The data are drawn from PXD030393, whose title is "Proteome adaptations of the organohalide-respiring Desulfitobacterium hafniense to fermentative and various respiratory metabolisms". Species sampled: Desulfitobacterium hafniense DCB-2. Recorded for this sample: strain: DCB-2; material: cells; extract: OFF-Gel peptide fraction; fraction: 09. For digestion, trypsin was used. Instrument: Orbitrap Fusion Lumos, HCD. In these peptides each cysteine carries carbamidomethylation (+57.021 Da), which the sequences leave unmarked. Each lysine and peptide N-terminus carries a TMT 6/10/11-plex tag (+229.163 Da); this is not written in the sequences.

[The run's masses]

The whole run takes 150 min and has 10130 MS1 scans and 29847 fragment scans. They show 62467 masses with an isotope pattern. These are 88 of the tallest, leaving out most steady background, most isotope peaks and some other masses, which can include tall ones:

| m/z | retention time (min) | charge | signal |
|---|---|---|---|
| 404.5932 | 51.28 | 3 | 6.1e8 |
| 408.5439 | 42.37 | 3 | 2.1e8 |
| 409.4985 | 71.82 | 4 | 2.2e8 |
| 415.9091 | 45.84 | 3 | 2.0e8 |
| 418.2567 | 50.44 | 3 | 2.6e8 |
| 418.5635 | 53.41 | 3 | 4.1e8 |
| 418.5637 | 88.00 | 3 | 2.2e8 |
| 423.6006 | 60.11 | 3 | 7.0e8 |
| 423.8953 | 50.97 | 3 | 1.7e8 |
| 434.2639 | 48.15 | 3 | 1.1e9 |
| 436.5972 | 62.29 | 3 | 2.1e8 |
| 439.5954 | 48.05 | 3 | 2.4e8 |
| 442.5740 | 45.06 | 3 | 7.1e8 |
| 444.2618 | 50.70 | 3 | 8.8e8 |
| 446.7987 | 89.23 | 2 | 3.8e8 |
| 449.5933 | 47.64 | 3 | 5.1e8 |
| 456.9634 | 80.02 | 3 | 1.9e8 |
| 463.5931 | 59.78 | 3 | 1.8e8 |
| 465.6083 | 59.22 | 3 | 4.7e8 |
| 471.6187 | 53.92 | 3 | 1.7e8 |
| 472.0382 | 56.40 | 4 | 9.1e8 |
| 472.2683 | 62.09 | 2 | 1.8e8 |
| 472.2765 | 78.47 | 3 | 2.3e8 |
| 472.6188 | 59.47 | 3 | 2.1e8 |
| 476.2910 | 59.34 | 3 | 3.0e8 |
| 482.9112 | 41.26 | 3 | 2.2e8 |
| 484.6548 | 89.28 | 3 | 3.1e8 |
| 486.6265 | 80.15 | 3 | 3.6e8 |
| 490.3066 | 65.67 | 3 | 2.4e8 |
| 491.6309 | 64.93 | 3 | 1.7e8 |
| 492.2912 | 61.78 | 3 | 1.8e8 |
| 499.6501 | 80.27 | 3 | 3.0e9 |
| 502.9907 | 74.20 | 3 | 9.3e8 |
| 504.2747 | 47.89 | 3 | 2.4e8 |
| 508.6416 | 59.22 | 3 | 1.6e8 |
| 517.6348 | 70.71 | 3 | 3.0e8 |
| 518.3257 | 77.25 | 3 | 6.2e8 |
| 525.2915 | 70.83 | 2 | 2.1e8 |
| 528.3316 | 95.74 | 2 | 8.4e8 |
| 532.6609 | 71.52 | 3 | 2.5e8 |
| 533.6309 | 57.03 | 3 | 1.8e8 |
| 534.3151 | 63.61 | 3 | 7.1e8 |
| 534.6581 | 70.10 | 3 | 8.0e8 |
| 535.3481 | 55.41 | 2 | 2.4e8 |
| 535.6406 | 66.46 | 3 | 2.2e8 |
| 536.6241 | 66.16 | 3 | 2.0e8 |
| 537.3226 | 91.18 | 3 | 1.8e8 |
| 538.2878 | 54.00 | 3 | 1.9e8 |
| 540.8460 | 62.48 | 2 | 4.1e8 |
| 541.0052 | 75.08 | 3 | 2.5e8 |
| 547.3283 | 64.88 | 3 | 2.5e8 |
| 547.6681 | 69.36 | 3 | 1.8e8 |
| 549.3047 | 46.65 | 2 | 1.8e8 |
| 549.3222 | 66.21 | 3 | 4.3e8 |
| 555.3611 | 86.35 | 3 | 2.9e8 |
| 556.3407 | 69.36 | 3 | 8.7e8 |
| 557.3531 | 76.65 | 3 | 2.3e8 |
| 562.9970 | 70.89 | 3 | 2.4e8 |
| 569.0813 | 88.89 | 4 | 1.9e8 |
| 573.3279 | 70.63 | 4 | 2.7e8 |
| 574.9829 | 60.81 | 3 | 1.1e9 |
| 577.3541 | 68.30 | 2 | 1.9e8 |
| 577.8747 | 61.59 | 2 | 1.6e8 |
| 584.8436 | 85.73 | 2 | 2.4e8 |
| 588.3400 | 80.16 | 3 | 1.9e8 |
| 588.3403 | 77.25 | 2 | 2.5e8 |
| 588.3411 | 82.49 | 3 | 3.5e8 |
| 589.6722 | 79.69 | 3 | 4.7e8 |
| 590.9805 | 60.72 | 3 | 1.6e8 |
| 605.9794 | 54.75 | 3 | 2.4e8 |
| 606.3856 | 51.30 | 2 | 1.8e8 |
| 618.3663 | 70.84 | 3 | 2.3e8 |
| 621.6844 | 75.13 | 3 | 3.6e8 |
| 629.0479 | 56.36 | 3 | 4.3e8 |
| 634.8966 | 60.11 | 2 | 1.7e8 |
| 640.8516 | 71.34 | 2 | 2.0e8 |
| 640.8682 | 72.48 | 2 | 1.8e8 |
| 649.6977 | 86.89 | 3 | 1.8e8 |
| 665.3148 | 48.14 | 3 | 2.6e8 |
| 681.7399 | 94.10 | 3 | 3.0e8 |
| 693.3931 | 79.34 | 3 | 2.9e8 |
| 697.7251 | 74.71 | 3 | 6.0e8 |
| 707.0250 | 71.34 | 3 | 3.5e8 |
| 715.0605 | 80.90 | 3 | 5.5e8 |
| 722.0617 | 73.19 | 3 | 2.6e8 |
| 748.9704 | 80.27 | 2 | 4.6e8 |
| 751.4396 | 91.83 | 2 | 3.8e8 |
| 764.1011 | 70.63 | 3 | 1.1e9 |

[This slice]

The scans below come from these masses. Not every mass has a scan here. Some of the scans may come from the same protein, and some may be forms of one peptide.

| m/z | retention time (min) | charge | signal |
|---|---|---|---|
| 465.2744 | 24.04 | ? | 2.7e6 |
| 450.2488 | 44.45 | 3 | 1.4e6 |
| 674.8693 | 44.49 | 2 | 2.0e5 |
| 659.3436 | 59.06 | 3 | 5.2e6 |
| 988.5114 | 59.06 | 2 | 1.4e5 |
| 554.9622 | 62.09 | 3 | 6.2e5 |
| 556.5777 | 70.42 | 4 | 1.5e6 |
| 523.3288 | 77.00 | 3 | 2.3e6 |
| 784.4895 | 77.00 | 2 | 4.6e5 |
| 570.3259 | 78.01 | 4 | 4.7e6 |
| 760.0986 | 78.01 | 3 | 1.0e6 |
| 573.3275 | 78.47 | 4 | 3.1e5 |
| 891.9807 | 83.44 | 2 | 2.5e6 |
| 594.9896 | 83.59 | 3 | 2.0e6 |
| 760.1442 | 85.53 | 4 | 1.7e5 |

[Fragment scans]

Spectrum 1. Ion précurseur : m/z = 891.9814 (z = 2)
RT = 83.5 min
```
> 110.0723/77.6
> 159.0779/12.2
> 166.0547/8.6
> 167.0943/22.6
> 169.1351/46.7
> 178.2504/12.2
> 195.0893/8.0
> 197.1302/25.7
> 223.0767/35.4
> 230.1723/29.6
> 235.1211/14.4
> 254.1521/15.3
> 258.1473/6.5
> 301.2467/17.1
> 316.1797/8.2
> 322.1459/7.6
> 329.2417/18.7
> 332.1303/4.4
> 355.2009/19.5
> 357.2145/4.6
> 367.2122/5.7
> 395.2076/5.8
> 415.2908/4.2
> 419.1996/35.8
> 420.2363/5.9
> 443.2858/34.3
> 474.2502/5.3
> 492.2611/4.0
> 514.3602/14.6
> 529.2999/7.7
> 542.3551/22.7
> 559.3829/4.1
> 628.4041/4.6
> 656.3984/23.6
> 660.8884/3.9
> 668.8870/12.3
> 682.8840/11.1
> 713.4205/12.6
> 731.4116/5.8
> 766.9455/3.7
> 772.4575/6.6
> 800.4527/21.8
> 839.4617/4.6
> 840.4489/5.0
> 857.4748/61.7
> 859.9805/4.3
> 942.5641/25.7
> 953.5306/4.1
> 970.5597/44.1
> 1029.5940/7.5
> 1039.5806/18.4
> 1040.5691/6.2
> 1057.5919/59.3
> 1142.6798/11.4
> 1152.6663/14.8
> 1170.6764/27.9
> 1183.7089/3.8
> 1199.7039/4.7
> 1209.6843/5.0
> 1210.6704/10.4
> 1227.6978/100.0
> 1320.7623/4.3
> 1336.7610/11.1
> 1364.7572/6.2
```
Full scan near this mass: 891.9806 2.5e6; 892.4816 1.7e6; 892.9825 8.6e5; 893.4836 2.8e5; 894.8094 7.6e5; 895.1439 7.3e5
Peptide call: VNVNGSGISLGHPVGM(+15.99)
ID confidence: 99%
Labelled peaks: 110.0723 immonium H; 159.0779 y2-CH4SO+; 166.0547 y1+; 167.0943 int. GH-CO; 169.1351 int. PV-CO; 195.0893 int. GH; 197.1302 int. PV; 223.0767 y2+; 230.1723 cleaved tag; 235.1211 int. HP; 254.1521 int. PVG; 258.1473 y3-CH4SO+; 301.2467 a1+; 322.1459 y3+; 329.2417 b1+; 355.2009 y4-CH4SO+; 395.2076 int. SLGH; 415.2908 a2+; 419.1996 y4+; 443.2858 b2+; 492.2611 y10++; 514.3602 a3+; 542.3551 b3+; 628.4041 a4+; 656.3984 b4+; 682.8840 b12++; 713.4205 b5+; 731.4116 b13++; 772.4575 a6+; 800.4527 b6+; 839.4617 b7-H2O+; 840.4489 b7-NH3+; 857.4748 b7+; 859.9805 parent-CH4SO++; 942.5641 a8+; 953.5306 b8-NH3+; 970.5597 b8+; 1029.5940 a9+; 1039.5806 b9-H2O+; 1040.5691 b9-NH3+; 1057.5919 b9+; 1142.6798 a10+; 1152.6663 b10-H2O+; 1170.6764 b10+; 1199.7039 a11+; 1209.6843 b11-H2O+; 1210.6704 b11-NH3+; 1227.6978 b11+; 1336.7610 a12+; 1364.7572 b12+

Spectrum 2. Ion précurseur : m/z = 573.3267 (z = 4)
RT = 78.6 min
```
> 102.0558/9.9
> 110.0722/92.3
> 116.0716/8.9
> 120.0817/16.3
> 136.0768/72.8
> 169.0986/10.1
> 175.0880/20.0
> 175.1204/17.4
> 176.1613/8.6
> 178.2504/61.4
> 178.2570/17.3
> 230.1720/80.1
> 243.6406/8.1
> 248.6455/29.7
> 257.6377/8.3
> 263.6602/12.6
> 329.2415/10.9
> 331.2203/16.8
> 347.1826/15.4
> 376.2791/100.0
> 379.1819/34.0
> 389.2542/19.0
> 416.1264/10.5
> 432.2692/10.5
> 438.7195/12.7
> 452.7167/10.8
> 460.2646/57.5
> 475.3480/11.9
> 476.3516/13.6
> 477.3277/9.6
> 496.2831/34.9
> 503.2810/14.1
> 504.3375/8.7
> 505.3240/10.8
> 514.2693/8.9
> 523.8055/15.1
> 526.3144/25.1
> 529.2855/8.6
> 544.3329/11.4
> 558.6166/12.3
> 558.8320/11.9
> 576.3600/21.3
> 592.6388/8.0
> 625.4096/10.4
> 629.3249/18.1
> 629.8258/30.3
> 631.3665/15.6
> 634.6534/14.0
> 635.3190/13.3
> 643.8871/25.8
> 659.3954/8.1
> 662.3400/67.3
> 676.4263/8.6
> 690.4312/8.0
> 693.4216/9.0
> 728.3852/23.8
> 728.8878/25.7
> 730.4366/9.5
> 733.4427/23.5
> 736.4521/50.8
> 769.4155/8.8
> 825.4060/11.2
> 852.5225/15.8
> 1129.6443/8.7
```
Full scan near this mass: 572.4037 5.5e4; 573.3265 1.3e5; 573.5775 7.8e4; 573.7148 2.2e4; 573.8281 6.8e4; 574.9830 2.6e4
Peptide call: TEW(+15.99)YSEGKVPLHTLR
ID confidence: 90%
Labelled peaks: 102.0558 immonium E; 110.0722 immonium H; 136.0768 immonium Y; 175.1204 y1+; 230.1720 cleaved tag; 263.6602 y4++; 331.2203 b1+; 389.2542 y3+; 432.2692 a2+; 460.2646 b2+; 526.3144 y4+; 544.3329 int. EGK; 625.4096 y9++; 631.3665 int. SEGK; 662.3400 b3+; 728.3852 b8++; 728.8878 b8++ isotope; 733.4427 y11++; 736.4521 y6+; 825.4060 b4+

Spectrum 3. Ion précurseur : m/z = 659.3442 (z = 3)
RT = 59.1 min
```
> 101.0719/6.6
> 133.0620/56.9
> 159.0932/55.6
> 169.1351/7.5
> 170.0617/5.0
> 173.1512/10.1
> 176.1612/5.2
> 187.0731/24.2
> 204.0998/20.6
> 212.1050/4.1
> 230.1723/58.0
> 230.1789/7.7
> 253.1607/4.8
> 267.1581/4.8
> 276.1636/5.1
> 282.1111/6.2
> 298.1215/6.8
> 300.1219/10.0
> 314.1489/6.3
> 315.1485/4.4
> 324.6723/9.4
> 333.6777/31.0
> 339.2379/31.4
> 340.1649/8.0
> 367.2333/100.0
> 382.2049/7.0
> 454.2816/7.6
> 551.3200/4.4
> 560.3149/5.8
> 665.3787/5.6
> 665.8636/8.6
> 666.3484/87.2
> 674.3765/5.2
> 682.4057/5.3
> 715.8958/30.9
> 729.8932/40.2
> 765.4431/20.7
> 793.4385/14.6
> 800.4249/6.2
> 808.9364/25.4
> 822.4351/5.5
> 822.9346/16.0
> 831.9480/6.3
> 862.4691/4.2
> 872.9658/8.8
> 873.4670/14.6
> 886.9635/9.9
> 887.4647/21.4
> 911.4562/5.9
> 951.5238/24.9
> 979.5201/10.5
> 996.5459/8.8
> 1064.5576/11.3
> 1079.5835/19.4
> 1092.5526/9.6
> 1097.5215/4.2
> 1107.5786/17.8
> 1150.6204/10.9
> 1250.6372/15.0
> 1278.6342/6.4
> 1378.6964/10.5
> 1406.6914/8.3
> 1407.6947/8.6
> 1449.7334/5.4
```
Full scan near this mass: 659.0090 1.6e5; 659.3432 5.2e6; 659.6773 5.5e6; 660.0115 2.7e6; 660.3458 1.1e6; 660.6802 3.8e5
Peptide call: HPSDPVTRPNQWQAN
ID confidence: 99%
Labelled peaks: 101.0719 immonium Q; 133.0620 y1+; 159.0932 immonium W; 187.0731 y2-NH3+; 204.0998 y2+; 212.1050 int. PN; 230.1723 cleaved tag; 267.1581 b3-H2O++; 276.1636 b3++; 282.1111 int. PSD-H2O; 300.1219 int. PSD; 314.1489 y3-H2O+; 315.1485 int. QW; 324.6723 b4-H2O++; 333.6777 b4++; 339.2379 a1+; 340.1649 int. PNQ; 367.2333 b1+; 382.2049 b5++; 454.2816 int. PVTR; 551.3200 b3+; 560.3149 b8++; 665.3787 int. PVTRPN; 665.8636 b10++; 666.3484 b4+; 729.8932 b11++; 822.9346 b12++; 862.4691 b6+; 886.9635 b13++; 1097.5215 y9-NH3+; 1407.6947 y12-H2O+

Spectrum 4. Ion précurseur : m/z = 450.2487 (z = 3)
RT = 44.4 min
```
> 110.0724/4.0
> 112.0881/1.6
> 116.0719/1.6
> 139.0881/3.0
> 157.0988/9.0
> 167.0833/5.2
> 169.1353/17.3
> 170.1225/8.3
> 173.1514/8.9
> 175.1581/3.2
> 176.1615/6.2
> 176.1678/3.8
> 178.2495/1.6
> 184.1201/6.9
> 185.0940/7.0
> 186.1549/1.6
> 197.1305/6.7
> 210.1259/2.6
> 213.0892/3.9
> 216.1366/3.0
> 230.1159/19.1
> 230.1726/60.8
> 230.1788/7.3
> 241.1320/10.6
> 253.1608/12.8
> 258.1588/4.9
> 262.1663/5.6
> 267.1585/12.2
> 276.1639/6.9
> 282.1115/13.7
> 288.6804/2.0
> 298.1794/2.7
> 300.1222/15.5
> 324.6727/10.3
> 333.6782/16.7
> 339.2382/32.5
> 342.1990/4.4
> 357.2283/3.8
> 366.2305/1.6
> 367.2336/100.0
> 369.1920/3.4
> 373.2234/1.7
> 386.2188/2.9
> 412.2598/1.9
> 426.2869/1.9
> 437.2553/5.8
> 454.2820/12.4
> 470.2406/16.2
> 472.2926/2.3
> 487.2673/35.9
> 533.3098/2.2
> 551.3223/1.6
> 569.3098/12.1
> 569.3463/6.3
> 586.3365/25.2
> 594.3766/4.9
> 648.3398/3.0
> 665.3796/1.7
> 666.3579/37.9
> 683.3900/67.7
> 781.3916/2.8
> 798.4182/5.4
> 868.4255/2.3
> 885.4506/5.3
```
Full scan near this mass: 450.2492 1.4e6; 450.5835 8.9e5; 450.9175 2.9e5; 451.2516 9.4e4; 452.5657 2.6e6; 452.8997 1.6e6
Compared with scan 3, the neutral mass is about 627.29 Da lighter. The peaks in common include scan 3's b1+, b3+, b3++ and b4++.
Peptide call: HPSDPVTRPN
ID confidence: 99%
Labelled peaks: 110.0724 immonium H; 112.0881 immonium R-NH3; 157.0988 int. PS-CO; 167.0833 int. PS-H2O; 169.1353 int. PV-CO; 184.1201 b1++; 185.0940 int. PS; 197.1305 int. PV; 213.0892 y2-NH3+; 230.1159 y2+; 230.1726 cleaved tag; 258.1588 int. TR; 267.1585 b3-H2O++; 276.1639 b3++; 282.1115 int. PSD-H2O; 298.1794 int. PVT; 300.1222 int. PSD; 324.6727 b4-H2O++; 333.6782 b4++; 339.2382 a1+; 342.1990 y6++; 357.2283 int. VTR; 367.2336 b1+; 369.1920 y3-NH3+; 386.2188 y3+; 454.2820 int. PVTR; 470.2406 y4-NH3+; 487.2673 y4+; 533.3098 b3-H2O+; 551.3223 b3+; 569.3098 y5-NH3+; 586.3365 y5+; 648.3398 b4-H2O+; 665.3796 y6-H2O+; 666.3579 y6-NH3+; 683.3900 y6+; 781.3916 y7-NH3+; 798.4182 y7+; 868.4255 y8-NH3+; 885.4506 y8+

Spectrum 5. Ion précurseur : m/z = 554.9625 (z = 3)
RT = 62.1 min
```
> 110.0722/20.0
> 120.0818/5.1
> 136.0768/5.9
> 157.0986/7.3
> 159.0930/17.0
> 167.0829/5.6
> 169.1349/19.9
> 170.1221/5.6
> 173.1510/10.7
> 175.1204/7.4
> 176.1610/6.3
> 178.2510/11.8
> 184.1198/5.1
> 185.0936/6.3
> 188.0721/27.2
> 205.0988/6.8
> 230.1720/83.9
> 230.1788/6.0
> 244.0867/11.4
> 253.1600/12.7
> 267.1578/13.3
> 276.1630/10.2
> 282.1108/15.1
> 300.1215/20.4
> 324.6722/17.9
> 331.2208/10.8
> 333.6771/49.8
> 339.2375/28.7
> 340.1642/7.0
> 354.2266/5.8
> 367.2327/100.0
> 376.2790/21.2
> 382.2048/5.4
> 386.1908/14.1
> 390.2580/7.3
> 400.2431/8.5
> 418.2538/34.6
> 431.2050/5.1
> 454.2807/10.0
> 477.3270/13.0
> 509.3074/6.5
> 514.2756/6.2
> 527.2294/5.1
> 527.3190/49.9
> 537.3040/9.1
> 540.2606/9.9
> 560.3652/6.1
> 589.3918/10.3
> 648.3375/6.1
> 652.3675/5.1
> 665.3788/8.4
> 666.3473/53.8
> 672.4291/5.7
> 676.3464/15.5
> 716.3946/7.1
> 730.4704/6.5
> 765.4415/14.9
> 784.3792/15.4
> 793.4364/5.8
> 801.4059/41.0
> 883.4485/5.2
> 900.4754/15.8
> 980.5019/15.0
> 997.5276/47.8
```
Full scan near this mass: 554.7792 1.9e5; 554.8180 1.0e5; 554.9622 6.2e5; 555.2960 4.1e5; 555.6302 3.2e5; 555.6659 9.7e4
Relative to scan 3, the neutral mass is about 313.15 Da lighter. Shared peaks include that scan's b1+, b3++, b4+, b4++ and b5++.
Peptide call: HPSDPVTRPNQW
ID confidence: 99%
Labelled peaks: 110.0722 immonium H; 157.0986 int. PS-CO; 159.0930 immonium W; 167.0829 int. PS-H2O; 184.1198 b1++; 185.0936 int. PS; 205.0988 y1+; 230.1720 cleaved tag; 267.1578 b3-H2O++; 276.1630 b3++; 282.1108 int. PSD-H2O; 300.1215 int. PSD; 324.6722 b4-H2O++; 333.6771 b4++; 339.2375 a1+; 340.1642 int. PNQ; 367.2327 b1+; 382.2048 b5++; 454.2807 int. PVTR; 527.2294 y4-NH3+; 648.3375 b4-H2O+; 665.3788 int. PVTRPN; 666.3473 b4+; 784.3792 y6-NH3+; 801.4059 y6+; 883.4485 y7-NH3+; 900.4754 y7+; 980.5019 y8-NH3+; 997.5276 y8+

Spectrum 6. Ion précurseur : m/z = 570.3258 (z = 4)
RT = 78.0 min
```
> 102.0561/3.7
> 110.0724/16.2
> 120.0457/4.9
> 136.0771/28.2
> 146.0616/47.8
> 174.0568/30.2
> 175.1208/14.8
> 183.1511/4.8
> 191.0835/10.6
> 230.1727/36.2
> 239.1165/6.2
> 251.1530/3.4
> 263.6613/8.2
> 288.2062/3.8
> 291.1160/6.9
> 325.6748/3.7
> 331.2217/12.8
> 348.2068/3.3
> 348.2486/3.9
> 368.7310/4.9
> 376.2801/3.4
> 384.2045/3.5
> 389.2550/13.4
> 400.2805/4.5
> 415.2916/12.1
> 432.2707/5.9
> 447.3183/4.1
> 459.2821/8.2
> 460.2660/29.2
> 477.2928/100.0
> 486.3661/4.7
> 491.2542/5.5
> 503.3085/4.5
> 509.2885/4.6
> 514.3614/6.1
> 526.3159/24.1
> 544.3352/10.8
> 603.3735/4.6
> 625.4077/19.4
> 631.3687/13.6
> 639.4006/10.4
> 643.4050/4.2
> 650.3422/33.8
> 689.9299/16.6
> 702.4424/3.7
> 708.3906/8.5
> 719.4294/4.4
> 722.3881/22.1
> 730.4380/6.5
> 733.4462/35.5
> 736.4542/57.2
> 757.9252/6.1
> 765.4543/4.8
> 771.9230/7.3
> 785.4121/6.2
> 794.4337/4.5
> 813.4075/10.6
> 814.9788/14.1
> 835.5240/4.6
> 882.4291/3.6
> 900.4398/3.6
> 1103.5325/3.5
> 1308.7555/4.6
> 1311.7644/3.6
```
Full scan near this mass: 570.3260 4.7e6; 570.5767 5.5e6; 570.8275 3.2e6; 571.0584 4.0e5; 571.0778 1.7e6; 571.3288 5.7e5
Relative to scan 2, this peptide measures about 12.00 Da lighter. Shared peaks include that scan's b2+, y1+, y3+, y4+, y4++, y6+, y9++ and y11++. Shifted by that mass, divided by the ion's charge: scan 2's b3+ to 650.3422, b4+ to 813.4075, b8++ to 722.3881.
Peptide call: TEW(+3.99)YSEGKVPLHTLR
ID confidence: 90%
Labelled peaks: 102.0561 immonium E; 110.0724 immonium H; 136.0771 immonium Y; 175.1208 y1+; 230.1727 cleaved tag; 239.1165 int. HT; 251.1530 int. LH; 263.6613 y4++; 288.2062 y2+; 331.2217 b1+; 348.2068 int. PLH; 368.7310 y6++; 389.2550 y3+; 415.2916 int. GK; 432.2707 a2+; 460.2660 b2+; 509.2885 y4-NH3+; 514.3614 int. GKV; 526.3159 y4+; 544.3352 int. EGK; 625.4077 y9++; 631.3687 int. SEGK; 639.4006 y5+; 643.4050 int. EGKV; 650.3422 b3+; 689.9299 y10++; 719.4294 y6-NH3+; 722.3881 b8++; 733.4462 y11++; 736.4542 y6+; 771.9230 b9++; 785.4121 a4+; 813.4075 b4+; 814.9788 y12++; 835.5240 y7+; 882.4291 b5-H2O+; 900.4398 b5+

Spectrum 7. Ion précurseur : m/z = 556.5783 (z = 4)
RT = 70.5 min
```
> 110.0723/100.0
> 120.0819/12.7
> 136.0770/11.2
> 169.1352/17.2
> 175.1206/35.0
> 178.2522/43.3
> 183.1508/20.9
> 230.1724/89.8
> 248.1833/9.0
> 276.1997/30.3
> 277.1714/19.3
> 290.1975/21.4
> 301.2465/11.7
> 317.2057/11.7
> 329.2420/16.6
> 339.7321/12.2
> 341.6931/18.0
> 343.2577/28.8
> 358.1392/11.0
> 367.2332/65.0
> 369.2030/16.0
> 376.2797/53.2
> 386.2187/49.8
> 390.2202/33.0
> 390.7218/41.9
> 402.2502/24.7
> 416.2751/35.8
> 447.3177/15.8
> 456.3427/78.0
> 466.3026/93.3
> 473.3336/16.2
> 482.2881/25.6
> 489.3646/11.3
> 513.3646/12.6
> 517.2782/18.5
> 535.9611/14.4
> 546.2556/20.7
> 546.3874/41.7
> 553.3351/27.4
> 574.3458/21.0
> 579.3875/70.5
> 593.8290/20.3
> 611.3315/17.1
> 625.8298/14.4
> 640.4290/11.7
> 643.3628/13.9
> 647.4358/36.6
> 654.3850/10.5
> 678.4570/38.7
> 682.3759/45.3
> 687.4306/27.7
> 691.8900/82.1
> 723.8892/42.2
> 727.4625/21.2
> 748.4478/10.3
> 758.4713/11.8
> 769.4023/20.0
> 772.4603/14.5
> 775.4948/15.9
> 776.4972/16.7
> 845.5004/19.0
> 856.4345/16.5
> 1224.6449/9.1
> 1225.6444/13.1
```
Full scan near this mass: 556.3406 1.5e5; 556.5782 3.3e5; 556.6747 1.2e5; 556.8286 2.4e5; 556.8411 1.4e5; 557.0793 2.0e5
Peptide call: HVIVVPVNM(+15.99)KDDQVR
ID confidence: 98%
Labelled peaks: 110.0723 immonium H; 175.1206 y1+; 230.1724 cleaved tag; 290.1975 b3++; 339.7321 b4++; 367.2332 b1+; 402.2502 y3+; 466.3026 b2+; 517.2782 y4+; 579.3875 b3+; 593.8290 y8-CH4SO++; 625.8298 y8++; 678.4570 b4+; 691.8900 y10-CH4SO++; 723.8892 y10++; 845.5004 b11-NH3++

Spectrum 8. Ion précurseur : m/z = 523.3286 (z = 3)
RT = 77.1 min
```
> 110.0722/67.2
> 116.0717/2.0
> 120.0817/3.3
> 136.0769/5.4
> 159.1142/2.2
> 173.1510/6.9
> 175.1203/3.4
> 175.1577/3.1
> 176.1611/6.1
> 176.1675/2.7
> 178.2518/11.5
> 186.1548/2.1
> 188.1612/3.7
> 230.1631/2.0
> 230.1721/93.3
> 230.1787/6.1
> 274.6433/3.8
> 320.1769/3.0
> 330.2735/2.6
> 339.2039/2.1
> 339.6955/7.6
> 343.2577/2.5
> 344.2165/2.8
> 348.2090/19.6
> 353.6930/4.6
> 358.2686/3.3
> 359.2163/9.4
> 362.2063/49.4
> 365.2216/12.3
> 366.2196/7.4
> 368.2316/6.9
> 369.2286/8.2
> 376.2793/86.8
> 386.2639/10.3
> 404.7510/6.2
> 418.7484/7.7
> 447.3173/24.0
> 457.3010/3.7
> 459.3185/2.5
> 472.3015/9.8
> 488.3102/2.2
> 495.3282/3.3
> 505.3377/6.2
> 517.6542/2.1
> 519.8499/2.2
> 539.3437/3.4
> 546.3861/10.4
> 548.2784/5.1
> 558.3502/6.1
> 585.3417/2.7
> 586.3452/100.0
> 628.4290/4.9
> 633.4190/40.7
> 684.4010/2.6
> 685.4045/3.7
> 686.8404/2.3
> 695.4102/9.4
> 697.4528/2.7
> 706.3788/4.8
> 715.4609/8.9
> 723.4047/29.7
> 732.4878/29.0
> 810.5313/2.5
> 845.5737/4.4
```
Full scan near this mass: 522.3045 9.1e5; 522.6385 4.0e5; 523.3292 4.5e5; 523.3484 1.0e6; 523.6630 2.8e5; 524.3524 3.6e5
Peptide call: EINHLVSVAK
ID confidence: 99%
Labelled peaks: 110.0722 immonium H; 230.1721 cleaved tag; 353.6930 b4-NH3++; 358.2686 y1-H2O+; 359.2163 b1+; 362.2063 b4++; 376.2793 y1+; 418.7484 b5++; 447.3173 y2+; 472.3015 b2+; 517.6542 parent-NH3+++; 546.3861 y3+; 558.3502 a3+; 586.3452 b3+; 633.4190 y4+; 695.4102 a4+; 706.3788 b4-NH3+; 715.4609 y5-NH3+; 723.4047 b4+; 732.4878 y5+; 845.5737 y6+

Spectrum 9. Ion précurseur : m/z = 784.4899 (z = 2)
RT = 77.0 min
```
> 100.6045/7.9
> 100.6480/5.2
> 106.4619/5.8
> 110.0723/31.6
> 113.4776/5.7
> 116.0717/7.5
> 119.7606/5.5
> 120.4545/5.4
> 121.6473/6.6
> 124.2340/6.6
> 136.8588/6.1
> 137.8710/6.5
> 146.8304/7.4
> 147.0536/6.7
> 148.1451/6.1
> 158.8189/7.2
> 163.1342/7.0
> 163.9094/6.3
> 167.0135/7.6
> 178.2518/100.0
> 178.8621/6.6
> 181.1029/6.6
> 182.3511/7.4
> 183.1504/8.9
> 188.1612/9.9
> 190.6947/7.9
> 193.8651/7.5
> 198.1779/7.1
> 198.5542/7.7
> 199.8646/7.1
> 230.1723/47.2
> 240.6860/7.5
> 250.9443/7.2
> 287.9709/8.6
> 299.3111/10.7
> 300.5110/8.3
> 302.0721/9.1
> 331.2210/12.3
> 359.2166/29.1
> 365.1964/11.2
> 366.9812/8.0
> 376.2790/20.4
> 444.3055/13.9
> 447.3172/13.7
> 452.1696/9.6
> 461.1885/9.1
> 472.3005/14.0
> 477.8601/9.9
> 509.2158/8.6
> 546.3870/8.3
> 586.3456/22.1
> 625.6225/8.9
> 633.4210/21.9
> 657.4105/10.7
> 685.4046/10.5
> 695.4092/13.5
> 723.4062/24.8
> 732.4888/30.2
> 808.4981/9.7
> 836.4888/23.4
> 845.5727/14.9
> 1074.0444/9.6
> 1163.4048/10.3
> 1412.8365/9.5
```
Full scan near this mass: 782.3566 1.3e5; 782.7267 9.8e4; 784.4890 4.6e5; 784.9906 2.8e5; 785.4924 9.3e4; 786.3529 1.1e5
Same neutral mass as scan 8, at another charge and at about the same time. Shared peaks include scan 8's b3+, b4+, y1+, y2+, y3+, y4+, y5+ and y6+.
Peptide call: EINHLVSVAK
ID confidence: 99%
Labelled peaks: 110.0723 immonium H; 230.1723 cleaved tag; 331.2210 a1+; 359.2166 b1+; 365.1964 int. INH; 376.2790 y1+; 444.3055 a2+; 447.3172 y2+; 472.3005 b2+; 546.3870 y3+; 586.3456 b3+; 633.4210 y4+; 695.4092 a4+; 723.4062 b4+; 732.4888 y5+; 808.4981 a5+; 836.4888 b5+; 845.5727 y6+

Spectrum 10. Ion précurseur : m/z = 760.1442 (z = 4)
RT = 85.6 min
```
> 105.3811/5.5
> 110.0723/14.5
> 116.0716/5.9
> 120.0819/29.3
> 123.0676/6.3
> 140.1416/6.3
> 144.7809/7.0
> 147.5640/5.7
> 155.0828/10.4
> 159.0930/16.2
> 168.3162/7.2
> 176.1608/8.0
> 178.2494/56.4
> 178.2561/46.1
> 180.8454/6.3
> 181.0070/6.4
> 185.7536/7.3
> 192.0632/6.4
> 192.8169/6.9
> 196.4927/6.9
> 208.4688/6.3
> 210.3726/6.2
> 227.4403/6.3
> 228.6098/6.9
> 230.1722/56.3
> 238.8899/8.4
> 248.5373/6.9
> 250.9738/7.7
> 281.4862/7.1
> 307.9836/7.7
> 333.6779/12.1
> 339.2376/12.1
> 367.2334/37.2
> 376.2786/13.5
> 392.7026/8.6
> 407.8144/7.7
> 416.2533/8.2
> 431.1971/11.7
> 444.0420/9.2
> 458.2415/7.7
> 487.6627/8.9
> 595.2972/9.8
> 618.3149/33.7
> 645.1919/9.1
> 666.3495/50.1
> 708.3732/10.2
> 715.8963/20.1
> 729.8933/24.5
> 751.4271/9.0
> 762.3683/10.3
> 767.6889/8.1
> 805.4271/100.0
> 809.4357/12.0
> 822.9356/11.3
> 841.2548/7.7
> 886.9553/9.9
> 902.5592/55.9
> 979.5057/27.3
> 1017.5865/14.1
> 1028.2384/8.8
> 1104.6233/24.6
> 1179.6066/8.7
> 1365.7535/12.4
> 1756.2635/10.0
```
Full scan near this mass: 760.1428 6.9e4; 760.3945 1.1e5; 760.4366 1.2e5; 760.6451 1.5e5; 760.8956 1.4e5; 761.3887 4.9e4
Relative to scan 3, this peptide measures about 1061.54 Da heavier. The peaks in common include that scan's b1+, b4+, b4++, b11++ and b12++.
Peptide call: HPSDPVTRPNQWQANFQPGEFISR
ID confidence: 90%
Labelled peaks: 110.0723 immonium H; 120.0819 immonium F; 123.0676 y2-NH3++; 159.0930 immonium W; 230.1722 cleaved tag; 333.6779 b4++; 339.2376 a1+; 367.2334 b1+; 431.1971 int. PGEF; 458.2415 y8-H2O++; 666.3495 b4+; 708.3732 y6+; 729.8933 b11++; 805.4271 y7+; 822.9356 b12++; 979.5057 b15++

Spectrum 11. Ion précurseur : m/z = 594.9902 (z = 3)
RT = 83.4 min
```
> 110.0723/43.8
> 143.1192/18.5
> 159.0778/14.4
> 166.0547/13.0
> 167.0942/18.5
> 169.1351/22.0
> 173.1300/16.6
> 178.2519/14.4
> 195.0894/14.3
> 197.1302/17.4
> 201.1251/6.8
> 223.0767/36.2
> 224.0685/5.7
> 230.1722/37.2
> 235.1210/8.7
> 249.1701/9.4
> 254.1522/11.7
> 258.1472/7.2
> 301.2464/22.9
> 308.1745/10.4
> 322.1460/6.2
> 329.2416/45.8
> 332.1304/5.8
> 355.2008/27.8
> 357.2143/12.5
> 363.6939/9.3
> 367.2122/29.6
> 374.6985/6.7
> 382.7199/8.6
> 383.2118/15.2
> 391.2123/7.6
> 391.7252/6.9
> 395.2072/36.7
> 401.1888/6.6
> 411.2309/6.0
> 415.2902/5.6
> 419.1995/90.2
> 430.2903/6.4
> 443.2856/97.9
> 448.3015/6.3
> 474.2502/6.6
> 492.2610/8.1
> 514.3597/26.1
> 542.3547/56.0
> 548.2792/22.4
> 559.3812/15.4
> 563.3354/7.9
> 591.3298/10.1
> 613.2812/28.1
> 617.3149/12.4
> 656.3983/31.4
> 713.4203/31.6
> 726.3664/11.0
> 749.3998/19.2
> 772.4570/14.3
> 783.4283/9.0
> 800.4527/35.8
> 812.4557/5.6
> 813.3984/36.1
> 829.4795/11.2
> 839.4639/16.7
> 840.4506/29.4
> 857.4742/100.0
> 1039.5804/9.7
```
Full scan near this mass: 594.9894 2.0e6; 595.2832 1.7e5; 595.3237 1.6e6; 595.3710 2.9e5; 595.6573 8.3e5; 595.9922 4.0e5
Same neutral mass as scan 1, at another charge and at about the same time. Recurring here: that scan's b5+, b6+, b7+, y1+, y2+, y3+, y4+ and y10++.
Peptide call: VNVNGSGISLGHPVGM(+15.99)
ID confidence: 99%
Labelled peaks: 110.0723 immonium H; 159.0778 y2-CH4SO+; 166.0547 y1+; 167.0942 int. GH-CO; 169.1351 int. PV-CO; 173.1300 int. IS-CO; 195.0894 int. GH; 197.1302 int. PV; 201.1251 int. IS; 223.0767 y2+; 230.1722 cleaved tag; 235.1210 int. HP; 254.1522 int. PVG; 258.1472 y3-CH4SO+; 301.2464 a1+; 308.1745 int. LGH; 322.1460 y3+; 329.2416 b1+; 355.2008 y4-CH4SO+; 391.2123 int. GHPV; 395.2072 int. SLGH; 401.1888 y4-H2O+; 415.2902 a2+; 419.1995 y4+; 443.2856 b2+; 492.2610 y10++; 514.3597 a3+; 542.3547 b3+; 613.2812 y6+; 656.3983 b4+; 713.4203 b5+; 726.3664 y7+; 749.3998 y8-CH4SO+; 772.4570 a6+; 783.4283 b6-NH3+; 800.4527 b6+; 813.3984 y8+; 829.4795 a7+; 839.4639 b7-H2O+; 840.4506 b7-NH3+; 857.4742 b7+; 1039.5804 b9-H2O+

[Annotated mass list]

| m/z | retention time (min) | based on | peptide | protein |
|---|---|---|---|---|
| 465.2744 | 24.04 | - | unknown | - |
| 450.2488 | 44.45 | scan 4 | HPSDPVTRPN | Anthranilate synthase (B8FVH8) |
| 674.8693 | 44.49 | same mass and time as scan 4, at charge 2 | HPSDPVTRPN | Anthranilate synthase (B8FVH8) |
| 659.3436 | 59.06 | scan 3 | HPSDPVTRPNQWQAN | Anthranilate synthase (B8FVH8) |
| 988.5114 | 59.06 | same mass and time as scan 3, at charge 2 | HPSDPVTRPNQWQAN | Anthranilate synthase (B8FVH8) |
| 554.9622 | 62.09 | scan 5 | HPSDPVTRPNQW | Anthranilate synthase (B8FVH8) |
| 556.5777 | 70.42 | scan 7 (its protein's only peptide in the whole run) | HVIVVPVNM(+15.99)KDDQVR | proS (rests on one peptide) |
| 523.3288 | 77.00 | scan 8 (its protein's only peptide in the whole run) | EINHLVSVAK | HpcH/HpaI aldolase (B8FRX2) (rests on one peptide) |
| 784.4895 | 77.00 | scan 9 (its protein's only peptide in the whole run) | EINHLVSVAK | HpcH/HpaI aldolase (B8FRX2) (rests on one peptide) |
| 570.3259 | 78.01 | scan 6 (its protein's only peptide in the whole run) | TEW(+3.99)YSEGKVPLHTLR | rpsC (rests on one peptide) |
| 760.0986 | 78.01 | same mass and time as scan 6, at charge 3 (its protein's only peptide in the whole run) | TEW(+3.99)YSEGKVPLHTLR | rpsC (rests on one peptide) |
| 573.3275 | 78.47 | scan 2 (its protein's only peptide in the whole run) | TEW(+15.99)YSEGKVPLHTLR | rpsC (rests on one peptide) |
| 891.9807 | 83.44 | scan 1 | VNVNGSGISLGHPVGM(+15.99) | Acetyl-CoA acetyltransferase (B8FQA2) |
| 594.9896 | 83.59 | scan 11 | VNVNGSGISLGHPVGM(+15.99) | Acetyl-CoA acetyltransferase (B8FQA2) |
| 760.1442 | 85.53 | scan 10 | HPSDPVTRPNQWQANFQPGEFISR | Anthranilate synthase (B8FVH8) |

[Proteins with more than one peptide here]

- Scans 3, 4, 5 and 10: 4 peptides of Anthranilate synthase (Dhaf_4375, B8FVH8). These scans cover residues 196-219 of its 477 residues.